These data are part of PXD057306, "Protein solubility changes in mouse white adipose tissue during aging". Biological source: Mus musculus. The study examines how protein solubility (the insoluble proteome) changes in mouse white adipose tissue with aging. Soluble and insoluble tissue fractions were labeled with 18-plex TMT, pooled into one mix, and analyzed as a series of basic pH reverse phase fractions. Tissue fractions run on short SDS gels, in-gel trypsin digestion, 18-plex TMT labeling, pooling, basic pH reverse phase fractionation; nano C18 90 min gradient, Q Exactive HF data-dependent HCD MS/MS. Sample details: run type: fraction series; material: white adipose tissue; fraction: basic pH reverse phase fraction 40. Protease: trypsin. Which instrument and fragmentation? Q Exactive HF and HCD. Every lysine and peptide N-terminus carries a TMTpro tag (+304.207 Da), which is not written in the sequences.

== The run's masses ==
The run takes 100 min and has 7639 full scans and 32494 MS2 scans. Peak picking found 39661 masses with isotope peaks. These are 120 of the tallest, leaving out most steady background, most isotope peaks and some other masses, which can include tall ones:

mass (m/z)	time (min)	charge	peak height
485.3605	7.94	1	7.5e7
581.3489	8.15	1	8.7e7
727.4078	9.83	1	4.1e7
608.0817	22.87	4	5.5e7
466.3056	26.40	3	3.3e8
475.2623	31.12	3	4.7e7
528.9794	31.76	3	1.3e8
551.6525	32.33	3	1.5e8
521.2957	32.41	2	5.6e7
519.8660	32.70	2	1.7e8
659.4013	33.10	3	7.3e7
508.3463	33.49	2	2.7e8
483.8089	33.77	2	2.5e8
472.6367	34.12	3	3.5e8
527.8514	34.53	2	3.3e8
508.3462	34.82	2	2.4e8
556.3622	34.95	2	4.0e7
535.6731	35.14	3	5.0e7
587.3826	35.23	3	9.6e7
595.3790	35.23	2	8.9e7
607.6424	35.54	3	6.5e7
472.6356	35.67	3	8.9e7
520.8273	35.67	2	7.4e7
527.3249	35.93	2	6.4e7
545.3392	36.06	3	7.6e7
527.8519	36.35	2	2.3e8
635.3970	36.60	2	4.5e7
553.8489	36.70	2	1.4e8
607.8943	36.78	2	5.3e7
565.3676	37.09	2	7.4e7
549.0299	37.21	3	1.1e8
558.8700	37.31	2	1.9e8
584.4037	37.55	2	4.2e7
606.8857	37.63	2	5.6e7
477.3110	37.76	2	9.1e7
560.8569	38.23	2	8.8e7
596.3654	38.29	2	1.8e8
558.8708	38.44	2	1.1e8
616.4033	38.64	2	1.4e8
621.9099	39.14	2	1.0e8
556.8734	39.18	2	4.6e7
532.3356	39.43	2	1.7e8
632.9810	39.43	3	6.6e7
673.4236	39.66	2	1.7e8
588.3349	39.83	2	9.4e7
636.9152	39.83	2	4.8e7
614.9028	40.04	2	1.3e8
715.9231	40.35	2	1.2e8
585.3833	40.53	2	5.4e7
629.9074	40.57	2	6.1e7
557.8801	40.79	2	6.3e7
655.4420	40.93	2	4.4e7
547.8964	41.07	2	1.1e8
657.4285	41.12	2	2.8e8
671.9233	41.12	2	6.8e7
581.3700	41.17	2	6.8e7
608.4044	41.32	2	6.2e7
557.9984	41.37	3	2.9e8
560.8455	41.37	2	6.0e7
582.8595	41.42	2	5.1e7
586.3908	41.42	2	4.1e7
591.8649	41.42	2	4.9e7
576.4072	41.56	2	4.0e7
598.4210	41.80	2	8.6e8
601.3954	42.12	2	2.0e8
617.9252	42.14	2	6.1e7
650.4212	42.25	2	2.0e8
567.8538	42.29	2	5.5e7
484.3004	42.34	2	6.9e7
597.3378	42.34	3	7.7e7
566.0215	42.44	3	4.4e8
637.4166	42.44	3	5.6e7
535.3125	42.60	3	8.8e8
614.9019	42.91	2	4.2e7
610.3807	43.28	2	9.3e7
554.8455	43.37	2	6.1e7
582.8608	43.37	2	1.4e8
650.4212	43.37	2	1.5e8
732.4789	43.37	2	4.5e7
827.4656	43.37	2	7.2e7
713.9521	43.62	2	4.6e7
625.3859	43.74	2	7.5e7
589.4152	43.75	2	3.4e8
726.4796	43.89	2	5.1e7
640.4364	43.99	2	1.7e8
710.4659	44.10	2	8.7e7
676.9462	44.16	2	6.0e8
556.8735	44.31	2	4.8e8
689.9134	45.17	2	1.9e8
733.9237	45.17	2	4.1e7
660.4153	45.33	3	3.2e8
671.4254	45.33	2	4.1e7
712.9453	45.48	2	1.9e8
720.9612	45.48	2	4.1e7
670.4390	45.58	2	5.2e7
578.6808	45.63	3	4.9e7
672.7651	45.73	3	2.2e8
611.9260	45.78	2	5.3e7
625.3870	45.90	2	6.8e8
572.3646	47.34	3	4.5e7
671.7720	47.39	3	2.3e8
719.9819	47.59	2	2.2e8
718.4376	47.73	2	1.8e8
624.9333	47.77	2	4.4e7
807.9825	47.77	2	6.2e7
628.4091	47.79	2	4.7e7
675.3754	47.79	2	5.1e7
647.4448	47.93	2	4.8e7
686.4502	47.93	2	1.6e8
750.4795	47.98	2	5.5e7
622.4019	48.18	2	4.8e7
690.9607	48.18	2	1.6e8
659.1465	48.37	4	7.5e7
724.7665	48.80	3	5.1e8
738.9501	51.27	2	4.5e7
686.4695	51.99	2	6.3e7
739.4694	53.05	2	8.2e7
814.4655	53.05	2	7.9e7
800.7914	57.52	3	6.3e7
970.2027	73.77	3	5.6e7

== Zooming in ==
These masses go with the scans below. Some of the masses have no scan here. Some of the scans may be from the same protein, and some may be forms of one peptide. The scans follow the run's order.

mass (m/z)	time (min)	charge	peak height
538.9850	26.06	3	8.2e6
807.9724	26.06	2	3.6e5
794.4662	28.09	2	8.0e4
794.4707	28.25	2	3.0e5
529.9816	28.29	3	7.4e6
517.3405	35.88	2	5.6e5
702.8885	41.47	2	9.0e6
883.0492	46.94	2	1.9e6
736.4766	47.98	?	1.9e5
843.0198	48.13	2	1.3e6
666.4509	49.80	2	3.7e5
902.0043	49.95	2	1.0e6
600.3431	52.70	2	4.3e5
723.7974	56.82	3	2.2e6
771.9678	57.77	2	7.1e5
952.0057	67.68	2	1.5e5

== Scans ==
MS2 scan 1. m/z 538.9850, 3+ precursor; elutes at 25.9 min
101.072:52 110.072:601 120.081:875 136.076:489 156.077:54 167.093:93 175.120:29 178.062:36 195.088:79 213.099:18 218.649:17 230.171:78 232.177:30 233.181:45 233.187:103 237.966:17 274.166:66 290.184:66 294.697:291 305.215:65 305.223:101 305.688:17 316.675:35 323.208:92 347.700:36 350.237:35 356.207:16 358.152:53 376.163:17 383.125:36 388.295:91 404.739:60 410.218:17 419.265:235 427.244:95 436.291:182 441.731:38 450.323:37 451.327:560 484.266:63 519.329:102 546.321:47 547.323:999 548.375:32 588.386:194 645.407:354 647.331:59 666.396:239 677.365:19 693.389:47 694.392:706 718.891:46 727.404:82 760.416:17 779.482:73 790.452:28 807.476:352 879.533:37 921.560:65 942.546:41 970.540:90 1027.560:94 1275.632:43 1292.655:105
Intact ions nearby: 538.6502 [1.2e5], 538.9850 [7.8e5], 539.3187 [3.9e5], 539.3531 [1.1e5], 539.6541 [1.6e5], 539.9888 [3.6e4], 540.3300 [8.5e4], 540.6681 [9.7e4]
Marked peaks: imm. Q at 101.072, imm. H at 110.072, imm. F at 120.081, imm. Y at 136.076, GH-CO internal at 167.093, GH internal at 195.088, y(2)²⁺ at 294.697, y(3)²⁺ at 323.208, YGH internal at 358.152, y(4)²⁺ at 404.739, b(1) at 419.265, y(1) at 451.327, a(2) at 519.329, b(2) at 547.323, y(2) at 588.386, y(3) at 645.407, a(3) at 666.396, b(3)-NH3 at 677.365, b(3) at 694.392, a(4) at 779.482, b(4)-NH3 at 790.452, b(4) at 807.476, y(5) at 921.560, a(5) at 942.546, b(5) at 970.540, b(6) at 1027.560
Possible sequences:
* NQFLYGHK (confidence 0.99)
Source protein: Seminal vesicle secretory protein 3A (Svs3a, F2Z472)

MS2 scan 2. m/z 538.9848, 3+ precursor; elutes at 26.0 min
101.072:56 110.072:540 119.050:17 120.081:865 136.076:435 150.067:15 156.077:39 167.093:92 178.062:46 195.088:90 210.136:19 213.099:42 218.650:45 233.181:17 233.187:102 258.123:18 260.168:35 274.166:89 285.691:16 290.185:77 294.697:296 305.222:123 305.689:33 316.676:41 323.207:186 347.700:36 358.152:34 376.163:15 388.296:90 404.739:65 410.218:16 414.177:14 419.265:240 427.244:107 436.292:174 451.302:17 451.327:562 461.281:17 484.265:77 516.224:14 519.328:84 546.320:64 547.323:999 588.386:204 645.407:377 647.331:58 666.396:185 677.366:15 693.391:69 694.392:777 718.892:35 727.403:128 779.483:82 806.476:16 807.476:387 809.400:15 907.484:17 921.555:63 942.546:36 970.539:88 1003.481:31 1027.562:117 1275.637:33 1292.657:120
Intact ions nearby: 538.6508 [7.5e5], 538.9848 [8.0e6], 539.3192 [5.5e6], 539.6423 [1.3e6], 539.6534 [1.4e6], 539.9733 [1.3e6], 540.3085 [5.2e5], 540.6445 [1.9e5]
Same precursor as scan 1 and at about the same time. Shared peaks include that scan's b(6), y(1), y(2), y(2)²⁺, y(3), y(3)²⁺, y(4)²⁺ and y(5).
Marked peaks: imm. Q at 101.072, imm. H at 110.072, imm. F at 120.081, imm. Y at 136.076, GH-CO internal at 167.093, GH internal at 195.088, y(2)²⁺ at 294.697, y(3)²⁺ at 323.207, YGH internal at 358.152, y(4)²⁺ at 404.739, b(1) at 419.265, y(1) at 451.327, y(5)²⁺ at 461.281, a(2) at 519.328, b(2) at 547.323, y(2) at 588.386, y(3) at 645.407, a(3) at 666.396, b(3)-NH3 at 677.366, b(3) at 694.392, a(4) at 779.483, b(4) at 807.476, y(5) at 921.555, a(5) at 942.546, b(5) at 970.539, b(6) at 1027.562
Possible sequences:
* NQFLYGHK (confidence 0.99)
Source protein: Seminal vesicle secretory protein 3A (Svs3a, F2Z472)

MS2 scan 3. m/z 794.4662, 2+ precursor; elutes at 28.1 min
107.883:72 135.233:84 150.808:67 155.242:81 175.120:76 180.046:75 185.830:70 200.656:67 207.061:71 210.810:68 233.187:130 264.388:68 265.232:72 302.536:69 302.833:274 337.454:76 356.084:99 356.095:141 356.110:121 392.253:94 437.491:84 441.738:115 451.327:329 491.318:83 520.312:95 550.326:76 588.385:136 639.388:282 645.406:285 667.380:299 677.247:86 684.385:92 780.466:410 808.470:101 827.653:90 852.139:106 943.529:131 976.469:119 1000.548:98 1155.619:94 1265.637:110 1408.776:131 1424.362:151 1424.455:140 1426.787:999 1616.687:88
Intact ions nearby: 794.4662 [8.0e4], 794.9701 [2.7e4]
Marked peaks: b(1) at 392.253, y(1) at 451.327, b(2) at 520.312, y(2) at 588.385, a(3) at 639.388, y(3) at 645.406, b(3) at 667.380, b(4) at 780.466, y(4) at 808.470, b(5) at 943.529, b(6) at 1000.548
Possible sequences:
* SQFLYGHK (confidence 0.99)
Source protein: a variant or close relative of Seminal vesicle secretory protein 3A (Svs3a, F2Z472)

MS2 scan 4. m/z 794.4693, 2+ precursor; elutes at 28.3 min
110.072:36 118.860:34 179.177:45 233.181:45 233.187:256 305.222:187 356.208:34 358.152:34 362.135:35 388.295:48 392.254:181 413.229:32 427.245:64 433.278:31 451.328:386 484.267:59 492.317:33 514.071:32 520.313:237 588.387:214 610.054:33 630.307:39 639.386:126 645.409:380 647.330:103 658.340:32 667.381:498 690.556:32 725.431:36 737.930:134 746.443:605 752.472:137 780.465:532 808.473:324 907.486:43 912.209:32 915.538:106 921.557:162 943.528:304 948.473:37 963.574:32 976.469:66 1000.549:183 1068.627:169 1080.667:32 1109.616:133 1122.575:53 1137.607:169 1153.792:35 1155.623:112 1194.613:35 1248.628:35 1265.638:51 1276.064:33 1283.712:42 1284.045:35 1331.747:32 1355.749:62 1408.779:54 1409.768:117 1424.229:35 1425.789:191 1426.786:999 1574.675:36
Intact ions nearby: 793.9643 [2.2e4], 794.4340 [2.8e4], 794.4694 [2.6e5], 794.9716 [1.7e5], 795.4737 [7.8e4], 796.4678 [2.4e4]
The same precursor as scan 3 and at about the same time. The peaks in common include scan 3's b(3), b(4), b(5), b(6), y(1), y(2), y(3) and y(4).
Marked peaks: imm. H at 110.072, b(1) at 392.254, y(1) at 451.328, a(2) at 492.317, b(2) at 520.313, y(2) at 588.387, a(3) at 639.386, y(3) at 645.409, b(3) at 667.381, a(4) at 752.472, b(4) at 780.465, y(4) at 808.473, a(5) at 915.538, y(5) at 921.557, b(5) at 943.528, b(6) at 1000.549, y(6) at 1068.627, a(7) at 1109.616, b(7) at 1137.607
Possible sequences:
* SQFLYGHK (confidence 0.90)
Source protein: a variant or close relative of Seminal vesicle secretory protein 3A (Svs3a, F2Z472)

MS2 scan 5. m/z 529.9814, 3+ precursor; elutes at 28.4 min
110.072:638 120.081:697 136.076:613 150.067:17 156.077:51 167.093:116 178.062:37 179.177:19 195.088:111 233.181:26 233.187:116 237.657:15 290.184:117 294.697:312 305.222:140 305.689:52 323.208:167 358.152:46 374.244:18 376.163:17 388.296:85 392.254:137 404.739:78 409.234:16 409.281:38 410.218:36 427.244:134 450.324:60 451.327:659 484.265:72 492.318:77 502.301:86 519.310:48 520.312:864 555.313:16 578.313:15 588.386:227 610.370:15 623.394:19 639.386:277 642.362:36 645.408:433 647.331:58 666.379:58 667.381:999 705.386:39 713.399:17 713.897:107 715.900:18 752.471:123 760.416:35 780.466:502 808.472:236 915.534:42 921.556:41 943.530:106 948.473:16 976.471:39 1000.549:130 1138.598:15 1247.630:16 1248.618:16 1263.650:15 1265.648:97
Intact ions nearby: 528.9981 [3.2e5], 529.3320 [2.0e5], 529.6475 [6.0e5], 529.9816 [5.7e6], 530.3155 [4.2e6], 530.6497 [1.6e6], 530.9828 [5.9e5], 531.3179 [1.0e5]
Same neutral mass as scan 4, at another charge and at about the same time. The peaks in common include scan 4's b(4), b(5), b(6), y(1), y(2), y(3), y(4) and y(5).
Marked peaks: imm. H at 110.072, imm. F at 120.081, imm. Y at 136.076, GH-CO internal at 167.093, GH internal at 195.088, y(2)²⁺ at 294.697, y(3)²⁺ at 323.208, YGH internal at 358.152, b(1) at 392.254, y(4)²⁺ at 404.739, y(1) at 451.327, a(2) at 492.318, b(2)-H2O at 502.301, b(2) at 520.312, y(2) at 588.386, a(3) at 639.386, y(3) at 645.408, b(3) at 667.381, a(4) at 752.471, b(4) at 780.466, y(4) at 808.472, a(5) at 915.534, y(5) at 921.556, b(5) at 943.530, b(6) at 1000.549
Possible sequences:
* SQFLYGHK (confidence 0.90)
Source protein: a variant or close relative of Seminal vesicle secretory protein 3A (Svs3a, F2Z472)

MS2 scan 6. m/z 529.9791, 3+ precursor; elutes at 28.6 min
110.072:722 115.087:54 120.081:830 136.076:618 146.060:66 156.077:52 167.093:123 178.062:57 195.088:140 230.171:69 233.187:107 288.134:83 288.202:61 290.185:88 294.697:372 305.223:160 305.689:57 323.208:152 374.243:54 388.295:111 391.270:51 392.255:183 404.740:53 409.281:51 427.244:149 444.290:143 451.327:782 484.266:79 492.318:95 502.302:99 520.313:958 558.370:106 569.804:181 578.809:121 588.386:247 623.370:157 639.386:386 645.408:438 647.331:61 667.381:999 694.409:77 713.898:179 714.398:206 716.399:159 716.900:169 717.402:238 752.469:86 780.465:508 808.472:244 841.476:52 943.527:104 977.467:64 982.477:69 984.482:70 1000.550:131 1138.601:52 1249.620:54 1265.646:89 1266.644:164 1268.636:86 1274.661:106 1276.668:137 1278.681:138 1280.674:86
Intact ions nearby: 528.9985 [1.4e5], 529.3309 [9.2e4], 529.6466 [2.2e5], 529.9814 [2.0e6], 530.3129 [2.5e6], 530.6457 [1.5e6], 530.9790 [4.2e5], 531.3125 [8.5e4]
Same neutral mass as scan 3, in a different charge state and at about the same time. The peaks in common include scan 3's b(3), b(4), b(5), b(6), y(1), y(2), y(3) and y(4).
Marked peaks: imm. H at 110.072, imm. F at 120.081, imm. Y at 136.076, GH-CO internal at 167.093, GH internal at 195.088, y(2)²⁺ at 294.697, y(3)²⁺ at 323.208, b(1) at 392.255, y(4)²⁺ at 404.740, y(1) at 451.327, a(2) at 492.318, b(2)-H2O at 502.302, b(2) at 520.313, y(2) at 588.386, a(3) at 639.386, y(3) at 645.408, b(3) at 667.381, a(4) at 752.469, b(4) at 780.465, y(4) at 808.472, b(5) at 943.527, b(6) at 1000.550
Possible sequences:
* SQFLYGHK (confidence 0.99)
Source protein: a variant or close relative of Seminal vesicle secretory protein 3A (Svs3a, F2Z472)

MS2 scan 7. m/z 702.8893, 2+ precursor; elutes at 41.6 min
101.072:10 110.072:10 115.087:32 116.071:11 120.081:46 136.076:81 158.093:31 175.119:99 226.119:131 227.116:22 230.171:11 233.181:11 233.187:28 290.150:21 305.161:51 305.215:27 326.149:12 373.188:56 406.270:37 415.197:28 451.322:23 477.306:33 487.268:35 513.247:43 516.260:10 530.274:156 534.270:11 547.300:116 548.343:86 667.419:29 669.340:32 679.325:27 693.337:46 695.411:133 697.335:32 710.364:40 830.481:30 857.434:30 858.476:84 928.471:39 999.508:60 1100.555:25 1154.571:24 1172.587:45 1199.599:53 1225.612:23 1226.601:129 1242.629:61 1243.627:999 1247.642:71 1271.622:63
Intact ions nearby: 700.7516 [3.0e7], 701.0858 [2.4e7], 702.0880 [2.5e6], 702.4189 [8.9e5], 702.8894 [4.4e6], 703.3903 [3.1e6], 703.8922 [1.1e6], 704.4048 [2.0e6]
Marked peaks: imm. Q at 101.072, imm. F at 120.081, imm. Y at 136.076, y(1)-NH3 at 158.093, y(1) at 175.119, AAF internal at 290.150, y(2)-NH3 at 305.161, cleaved tag at 305.215, PQF internal at 373.188, b(1) at 406.270, b(2) at 477.306, y(4)-NH3 at 530.274, y(4) at 547.300, b(3) at 548.343, y(5)-NH3 at 693.337, b(4) at 695.411, y(5) at 710.364, a(5) at 830.481, y(6) at 857.434, b(5) at 858.476, y(7) at 928.471, y(8) at 999.508
Possible sequences:
* TAAFYPQFR (confidence 0.99)
Source protein: Seminal vesicle secretory protein 3A (Svs3a, F2Z472)

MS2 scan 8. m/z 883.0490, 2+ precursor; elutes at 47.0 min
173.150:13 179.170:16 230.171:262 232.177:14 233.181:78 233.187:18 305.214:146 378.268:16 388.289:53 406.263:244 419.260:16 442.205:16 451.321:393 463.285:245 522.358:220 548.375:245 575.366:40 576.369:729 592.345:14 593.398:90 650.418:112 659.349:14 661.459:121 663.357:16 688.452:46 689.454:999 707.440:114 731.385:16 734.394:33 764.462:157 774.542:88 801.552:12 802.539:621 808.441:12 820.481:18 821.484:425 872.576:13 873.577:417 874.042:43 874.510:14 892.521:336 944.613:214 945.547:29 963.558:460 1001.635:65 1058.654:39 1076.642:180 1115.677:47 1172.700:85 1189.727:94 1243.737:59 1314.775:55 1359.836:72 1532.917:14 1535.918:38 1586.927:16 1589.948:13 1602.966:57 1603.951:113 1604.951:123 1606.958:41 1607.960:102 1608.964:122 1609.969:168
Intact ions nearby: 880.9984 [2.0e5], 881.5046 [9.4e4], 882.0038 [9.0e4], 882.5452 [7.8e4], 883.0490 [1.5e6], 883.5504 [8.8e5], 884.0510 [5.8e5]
Marked peaks: cleaved tag at 305.214, a(1) at 378.268, b(1) at 406.263, y(1) at 451.321, b(2) at 463.285, y(2) at 522.358, a(3) at 548.375, b(3) at 576.369, y(3) at 593.398, y(4) at 650.418, a(4) at 661.459, b(4) at 689.454, y(5) at 707.440, y(6) at 764.462, a(5) at 774.542, b(5) at 802.539, y(7) at 821.484, b(6) at 873.577, parent-H2O²⁺ at 874.042, y(8) at 892.521, b(7) at 944.613, y(9) at 963.558, b(8) at 1001.635, b(9) at 1058.654, y(10) at 1076.642, b(10) at 1115.677, b(11) at 1172.700, y(11) at 1189.727, b(12) at 1243.737, b(13) at 1314.775, y(13) at 1359.836
Possible sequences:
* TGLLIAAGGGGAAK (confidence 0.99)
Source protein: Guanine nucleotide-exchange factor SEC12 (Preb, Q9WUQ2)

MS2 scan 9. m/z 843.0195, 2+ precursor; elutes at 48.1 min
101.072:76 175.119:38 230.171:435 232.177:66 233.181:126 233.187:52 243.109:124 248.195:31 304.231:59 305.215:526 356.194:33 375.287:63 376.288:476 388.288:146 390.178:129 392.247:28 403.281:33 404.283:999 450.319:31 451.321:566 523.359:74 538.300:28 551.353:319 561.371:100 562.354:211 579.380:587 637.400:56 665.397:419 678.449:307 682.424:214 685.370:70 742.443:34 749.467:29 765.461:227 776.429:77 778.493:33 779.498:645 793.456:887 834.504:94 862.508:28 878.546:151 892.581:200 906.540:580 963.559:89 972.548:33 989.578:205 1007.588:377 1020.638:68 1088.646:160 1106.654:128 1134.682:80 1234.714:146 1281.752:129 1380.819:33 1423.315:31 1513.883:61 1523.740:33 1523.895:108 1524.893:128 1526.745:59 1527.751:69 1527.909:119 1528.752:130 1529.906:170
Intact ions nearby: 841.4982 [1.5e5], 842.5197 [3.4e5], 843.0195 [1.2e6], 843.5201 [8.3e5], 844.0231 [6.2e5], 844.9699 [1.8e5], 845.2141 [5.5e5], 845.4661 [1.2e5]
Marked peaks: imm. Q at 101.072, NQ internal at 243.109, cleaved tag at 305.215, NQI internal at 356.194, a(1) at 376.288, FNQ internal at 390.178, b(1) at 404.283, y(1) at 451.321, a(2) at 523.359, b(2) at 551.353, y(2)-H2O at 561.371, y(2)-NH3 at 562.354, y(2) at 579.380, a(3) at 637.400, b(3) at 665.397, y(3) at 678.449, a(4) at 765.461, b(4)-NH3 at 776.429, y(4) at 779.498, b(4) at 793.456, parent-NH3²⁺ at 834.504, a(5) at 878.546, y(5) at 892.581, b(5) at 906.540, b(6)-H2O at 989.578, b(6) at 1007.588, y(6) at 1020.638, b(7)-H2O at 1088.646, b(7) at 1106.654, y(7) at 1134.682, b(8) at 1234.714, y(8) at 1281.752
Possible sequences:
* VFNQITVQK (confidence 0.99)
Source protein: Epidermal growth factor receptor kinase substrate 8 (Eps8, Q08509)

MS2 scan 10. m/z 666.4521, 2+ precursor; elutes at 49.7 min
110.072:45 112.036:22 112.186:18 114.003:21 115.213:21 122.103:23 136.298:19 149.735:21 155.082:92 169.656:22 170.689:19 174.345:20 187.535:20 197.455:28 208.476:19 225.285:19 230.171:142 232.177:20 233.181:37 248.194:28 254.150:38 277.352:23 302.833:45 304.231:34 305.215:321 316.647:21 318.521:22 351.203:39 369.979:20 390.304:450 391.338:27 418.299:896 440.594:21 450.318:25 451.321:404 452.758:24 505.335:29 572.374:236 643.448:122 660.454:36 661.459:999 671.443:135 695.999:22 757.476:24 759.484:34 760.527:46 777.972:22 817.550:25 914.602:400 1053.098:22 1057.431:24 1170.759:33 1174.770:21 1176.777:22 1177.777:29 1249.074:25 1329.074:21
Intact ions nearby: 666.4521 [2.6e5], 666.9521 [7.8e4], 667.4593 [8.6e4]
Marked peaks: PG internal at 155.082, PGV internal at 254.150, cleaved tag at 305.215, PGVP internal at 351.203, a(1) at 390.304, b(1) at 418.299, y(1) at 451.321, b(3) at 572.374, y(3)-H2O at 643.448, y(3) at 661.459, b(4) at 671.443, y(4) at 760.527, y(5) at 817.550, y(6) at 914.602
Possible sequences:
* LPGVPIK (confidence 0.90)
Source protein: Polyribonucleotide nucleotidyltransferase 1, mitochondrial (Pnpt1, Q8K1R3)

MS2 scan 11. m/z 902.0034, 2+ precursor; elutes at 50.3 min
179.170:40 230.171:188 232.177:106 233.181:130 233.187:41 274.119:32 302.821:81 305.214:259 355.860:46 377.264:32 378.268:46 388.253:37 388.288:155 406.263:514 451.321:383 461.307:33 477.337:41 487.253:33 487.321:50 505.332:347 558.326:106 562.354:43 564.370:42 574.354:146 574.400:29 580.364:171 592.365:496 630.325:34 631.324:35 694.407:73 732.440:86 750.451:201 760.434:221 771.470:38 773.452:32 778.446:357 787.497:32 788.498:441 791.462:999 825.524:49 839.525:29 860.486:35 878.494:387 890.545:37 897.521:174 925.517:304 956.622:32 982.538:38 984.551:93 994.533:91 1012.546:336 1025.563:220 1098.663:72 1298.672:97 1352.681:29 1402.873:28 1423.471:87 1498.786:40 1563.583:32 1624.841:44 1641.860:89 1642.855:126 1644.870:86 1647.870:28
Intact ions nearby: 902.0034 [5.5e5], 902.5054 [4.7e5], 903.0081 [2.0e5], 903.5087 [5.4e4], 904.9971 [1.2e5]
Marked peaks: SW internal at 274.119, cleaved tag at 305.214, a(1) at 378.268, b(1) at 406.263, y(1) at 451.321, a(2) at 477.337, b(2)-H2O at 487.321, b(2) at 505.332, y(2)-H2O at 562.354, a(3) at 564.370, b(3)-H2O at 574.354, y(2) at 580.364, b(3) at 592.365, y(3) at 694.407, a(4) at 750.451, b(4)-H2O at 760.434, y(4)-H2O at 773.452, b(4) at 778.446, y(4) at 791.462, y(5)-H2O at 860.486, y(5) at 878.494, a(5) at 897.521, b(5) at 925.517, a(6) at 984.551, b(6)-H2O at 994.533, b(6) at 1012.546, y(6) at 1025.563, y(8) at 1298.672, b(9) at 1352.681
Possible sequences:
* TVSWFSPNEK (confidence 0.99)
Source protein: Leukocyte surface antigen CD47 (Cd47, Q61735)

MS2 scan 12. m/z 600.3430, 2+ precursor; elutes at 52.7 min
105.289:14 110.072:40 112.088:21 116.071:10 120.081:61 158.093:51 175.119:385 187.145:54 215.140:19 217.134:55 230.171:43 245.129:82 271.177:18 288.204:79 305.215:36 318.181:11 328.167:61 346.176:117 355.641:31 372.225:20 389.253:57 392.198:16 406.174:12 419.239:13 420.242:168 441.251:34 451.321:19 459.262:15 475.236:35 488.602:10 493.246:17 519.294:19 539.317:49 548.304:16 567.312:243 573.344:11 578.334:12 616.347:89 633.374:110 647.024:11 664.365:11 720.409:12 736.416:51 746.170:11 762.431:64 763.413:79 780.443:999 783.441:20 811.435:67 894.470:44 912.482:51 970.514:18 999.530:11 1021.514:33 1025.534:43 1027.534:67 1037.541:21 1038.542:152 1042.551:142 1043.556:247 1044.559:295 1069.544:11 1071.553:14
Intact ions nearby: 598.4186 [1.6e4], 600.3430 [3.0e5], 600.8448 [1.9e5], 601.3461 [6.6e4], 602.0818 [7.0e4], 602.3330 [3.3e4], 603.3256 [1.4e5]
Marked peaks: imm. R-NH3 at 112.088, imm. F at 120.081, y(1)-NH3 at 158.093, y(1) at 175.119, TI-CO internal at 187.145, TI internal at 215.140, FP-CO internal at 217.134, FP internal at 245.129, y(2)-NH3 at 271.177, y(2) at 288.204, cleaved tag at 305.215, PFT-H2O internal at 328.167, PFT internal at 346.176, y(3)-NH3 at 372.225, y(3) at 389.253, FPF internal at 392.198, b(1) at 420.242, PFTI internal at 459.262, FPFT internal at 493.246, y(4)-NH3 at 519.294, a(2) at 539.317, b(2) at 567.312, y(5)-NH3 at 616.347, y(5) at 633.374, b(3) at 664.365, y(6)-H2O at 762.431, y(6)-NH3 at 763.413, y(6) at 780.443, a(4) at 783.441, b(4) at 811.435, b(5)-H2O at 894.470, b(5) at 912.482
Possible sequences:
* DFPFTIR (confidence 0.99)
Source protein: Polyribonucleotide nucleotidyltransferase 1, mitochondrial (Pnpt1, Q8K1R3)

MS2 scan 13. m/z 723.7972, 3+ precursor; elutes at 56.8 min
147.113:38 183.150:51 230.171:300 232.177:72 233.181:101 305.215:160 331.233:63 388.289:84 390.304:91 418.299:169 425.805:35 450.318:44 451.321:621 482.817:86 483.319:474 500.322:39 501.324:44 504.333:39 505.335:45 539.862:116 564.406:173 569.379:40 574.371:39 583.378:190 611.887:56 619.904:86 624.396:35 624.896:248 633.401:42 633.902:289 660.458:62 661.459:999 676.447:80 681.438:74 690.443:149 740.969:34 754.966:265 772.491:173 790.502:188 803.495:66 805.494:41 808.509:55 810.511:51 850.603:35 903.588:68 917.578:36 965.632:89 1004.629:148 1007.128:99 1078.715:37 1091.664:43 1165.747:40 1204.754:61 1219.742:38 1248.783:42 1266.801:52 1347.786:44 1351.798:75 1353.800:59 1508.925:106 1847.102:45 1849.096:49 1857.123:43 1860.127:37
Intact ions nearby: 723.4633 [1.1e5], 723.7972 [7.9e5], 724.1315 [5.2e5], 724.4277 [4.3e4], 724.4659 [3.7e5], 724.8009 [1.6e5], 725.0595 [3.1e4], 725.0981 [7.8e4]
Marked peaks: cleaved tag at 305.215, y(3)²⁺ at 331.233, a(1) at 390.304, b(1) at 418.299, b(2)²⁺ at 425.805, y(1) at 451.321, b(3)²⁺ at 483.319, b(4)²⁺ at 539.862, y(2) at 564.406, b(5)-H2O²⁺ at 574.371, b(5)²⁺ at 583.378, b(6)-H2O²⁺ at 624.896, b(6)²⁺ at 633.902, y(3) at 661.459, b(7)-H2O²⁺ at 681.438, b(7)²⁺ at 690.443, b(8)²⁺ at 754.966, y(4)-H2O at 772.491, y(4) at 790.502, b(9)²⁺ at 803.495, b(2) at 850.603, y(5) at 903.588, b(3) at 965.632, y(6) at 1004.629, b(4) at 1078.715, y(7) at 1091.664, b(5) at 1165.747, y(8) at 1204.754, b(6)-H2O at 1248.783, b(6) at 1266.801, b(8) at 1508.925
Possible sequences:
* IKDLSTIEPLK (confidence 0.90)
* LKDISTLEPLK (confidence 0.05)
Source protein: Acidic leucine-rich nuclear phosphoprotein 32 family member A (Anp32a, O35381) (or a close relative)

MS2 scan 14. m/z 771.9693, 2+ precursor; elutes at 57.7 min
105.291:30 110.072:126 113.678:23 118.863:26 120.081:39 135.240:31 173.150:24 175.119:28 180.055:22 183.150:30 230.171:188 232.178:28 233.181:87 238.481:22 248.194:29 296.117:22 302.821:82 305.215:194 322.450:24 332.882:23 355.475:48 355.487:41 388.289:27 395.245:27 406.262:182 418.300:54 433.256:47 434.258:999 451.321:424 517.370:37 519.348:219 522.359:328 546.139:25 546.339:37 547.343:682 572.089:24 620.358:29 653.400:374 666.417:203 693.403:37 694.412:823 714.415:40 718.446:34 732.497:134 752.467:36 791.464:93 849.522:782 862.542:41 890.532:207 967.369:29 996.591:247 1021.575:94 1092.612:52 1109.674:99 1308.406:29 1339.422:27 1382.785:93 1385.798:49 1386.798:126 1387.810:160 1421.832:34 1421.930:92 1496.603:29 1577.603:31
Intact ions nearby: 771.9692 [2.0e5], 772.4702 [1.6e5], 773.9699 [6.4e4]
Marked peaks: imm. F at 120.081, cleaved tag at 305.215, a(1) at 406.262, b(1) at 434.258, y(1) at 451.321, a(2) at 519.348, y(2) at 522.359, b(2) at 547.343, y(3) at 653.400, a(3) at 666.417, b(3) at 694.412, y(4) at 752.467, b(4) at 791.464, y(5) at 849.522, a(5) at 862.542, b(5) at 890.532, y(6) at 996.591, b(6) at 1021.575, b(7) at 1092.612, y(7) at 1109.674
Possible sequences:
* EIFPVMAK (confidence 0.99)
Source protein: Mannose-1-phosphate guanylyltransferase catalytic subunit beta (Gmppb, Q8BTZ7)

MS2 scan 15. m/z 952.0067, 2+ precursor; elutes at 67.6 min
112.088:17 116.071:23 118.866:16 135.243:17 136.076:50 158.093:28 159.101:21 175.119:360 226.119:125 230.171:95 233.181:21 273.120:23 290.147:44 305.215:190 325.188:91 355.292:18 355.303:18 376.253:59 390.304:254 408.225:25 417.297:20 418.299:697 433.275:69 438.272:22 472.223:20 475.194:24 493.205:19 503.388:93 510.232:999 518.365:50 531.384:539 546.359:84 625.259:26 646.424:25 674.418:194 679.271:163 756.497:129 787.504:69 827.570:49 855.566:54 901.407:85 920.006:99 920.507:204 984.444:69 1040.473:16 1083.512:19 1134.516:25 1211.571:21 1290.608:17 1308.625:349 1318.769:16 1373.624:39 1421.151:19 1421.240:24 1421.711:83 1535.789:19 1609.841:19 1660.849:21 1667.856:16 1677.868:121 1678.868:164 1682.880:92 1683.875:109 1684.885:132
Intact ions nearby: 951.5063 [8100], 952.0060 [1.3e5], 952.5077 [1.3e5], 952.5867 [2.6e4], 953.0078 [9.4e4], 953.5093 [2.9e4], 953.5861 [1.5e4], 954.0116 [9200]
Marked peaks: imm. R-NH3 at 112.088, imm. Y at 136.076, y(1)-NH3 at 158.093, y(1) at 175.119, PQ internal at 226.119, y(2)-NH3 at 273.120, y(2) at 290.147, cleaved tag at 305.215, PQV internal at 325.188, a(1) at 390.304, b(1) at 418.299, LPQV internal at 438.272, PQVM(ox) internal at 472.223, y(4)-NH3 at 493.205, a(2) at 503.388, y(4) at 510.232, b(2) at 531.384, y(5) at 625.259, b(4) at 756.497, a(5) at 827.570, b(5) at 855.566, y(7) at 901.407, parent-CH4SO²⁺ at 920.006, parent-CH4SO²⁺+i at 920.507, y(8)-CH4SO at 984.444, y(9)-CH4SO at 1083.512, y(10)-CH4SO at 1211.571, y(11)-CH4SO at 1308.625, y(12)-CH4SO at 1421.711
Possible sequences:
* LLPQVM(ox)YLDGYDR (confidence 0.99)
Source protein: Acidic leucine-rich nuclear phosphoprotein 32 family member A (Anp32a, O35381)

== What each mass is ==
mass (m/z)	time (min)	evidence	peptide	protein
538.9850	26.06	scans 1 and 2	NQFLYGHK	Svs3a
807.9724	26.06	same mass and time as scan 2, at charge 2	NQFLYGHK	Svs3a
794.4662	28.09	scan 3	SQFLYGHK	a variant or close relative of Svs3a
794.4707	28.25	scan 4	SQFLYGHK	a variant or close relative of Svs3a
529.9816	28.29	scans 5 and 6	SQFLYGHK	a variant or close relative of Svs3a
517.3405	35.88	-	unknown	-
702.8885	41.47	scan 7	TAAFYPQFR	Svs3a
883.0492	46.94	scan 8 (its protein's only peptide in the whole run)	TGLLIAAGGGGAAK	Preb (rests on one peptide)
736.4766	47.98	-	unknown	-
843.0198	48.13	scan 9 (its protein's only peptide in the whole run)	VFNQITVQK	Eps8 (rests on one peptide)
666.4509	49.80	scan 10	LPGVPIK	Pnpt1
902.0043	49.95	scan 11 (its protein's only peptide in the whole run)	TVSWFSPNEK	Cd47 (rests on one peptide)
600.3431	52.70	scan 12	DFPFTIR	Pnpt1
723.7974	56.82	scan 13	IKDLSTIEPLK	Anp32a (or a close relative)
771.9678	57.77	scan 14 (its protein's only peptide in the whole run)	EIFPVMAK	Gmppb (rests on one peptide)
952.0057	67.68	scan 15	LLPQVM(ox)YLDGYDR	Anp32a

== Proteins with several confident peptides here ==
- Scans 1, 2, 3, 4, 5, 6 and 7: 3 peptides of Seminal vesicle secretory protein 3A (Svs3a, F2Z472) or of its close relatives.
- Scans 10 and 12: 2 peptides of Polyribonucleotide nucleotidyltransferase 1, mitochondrial (Pnpt1, Q8K1R3). These scans cover residues 465-471 and 563-569 of its 783 residues.
- Scans 13 and 15: 2 peptides of Acidic leucine-rich nuclear phosphoprotein 32 family member A (Anp32a, O35381). These scans cover residues 100-110 and 138-150 of its 247 residues. 1 of the peptides could also come from a close relative.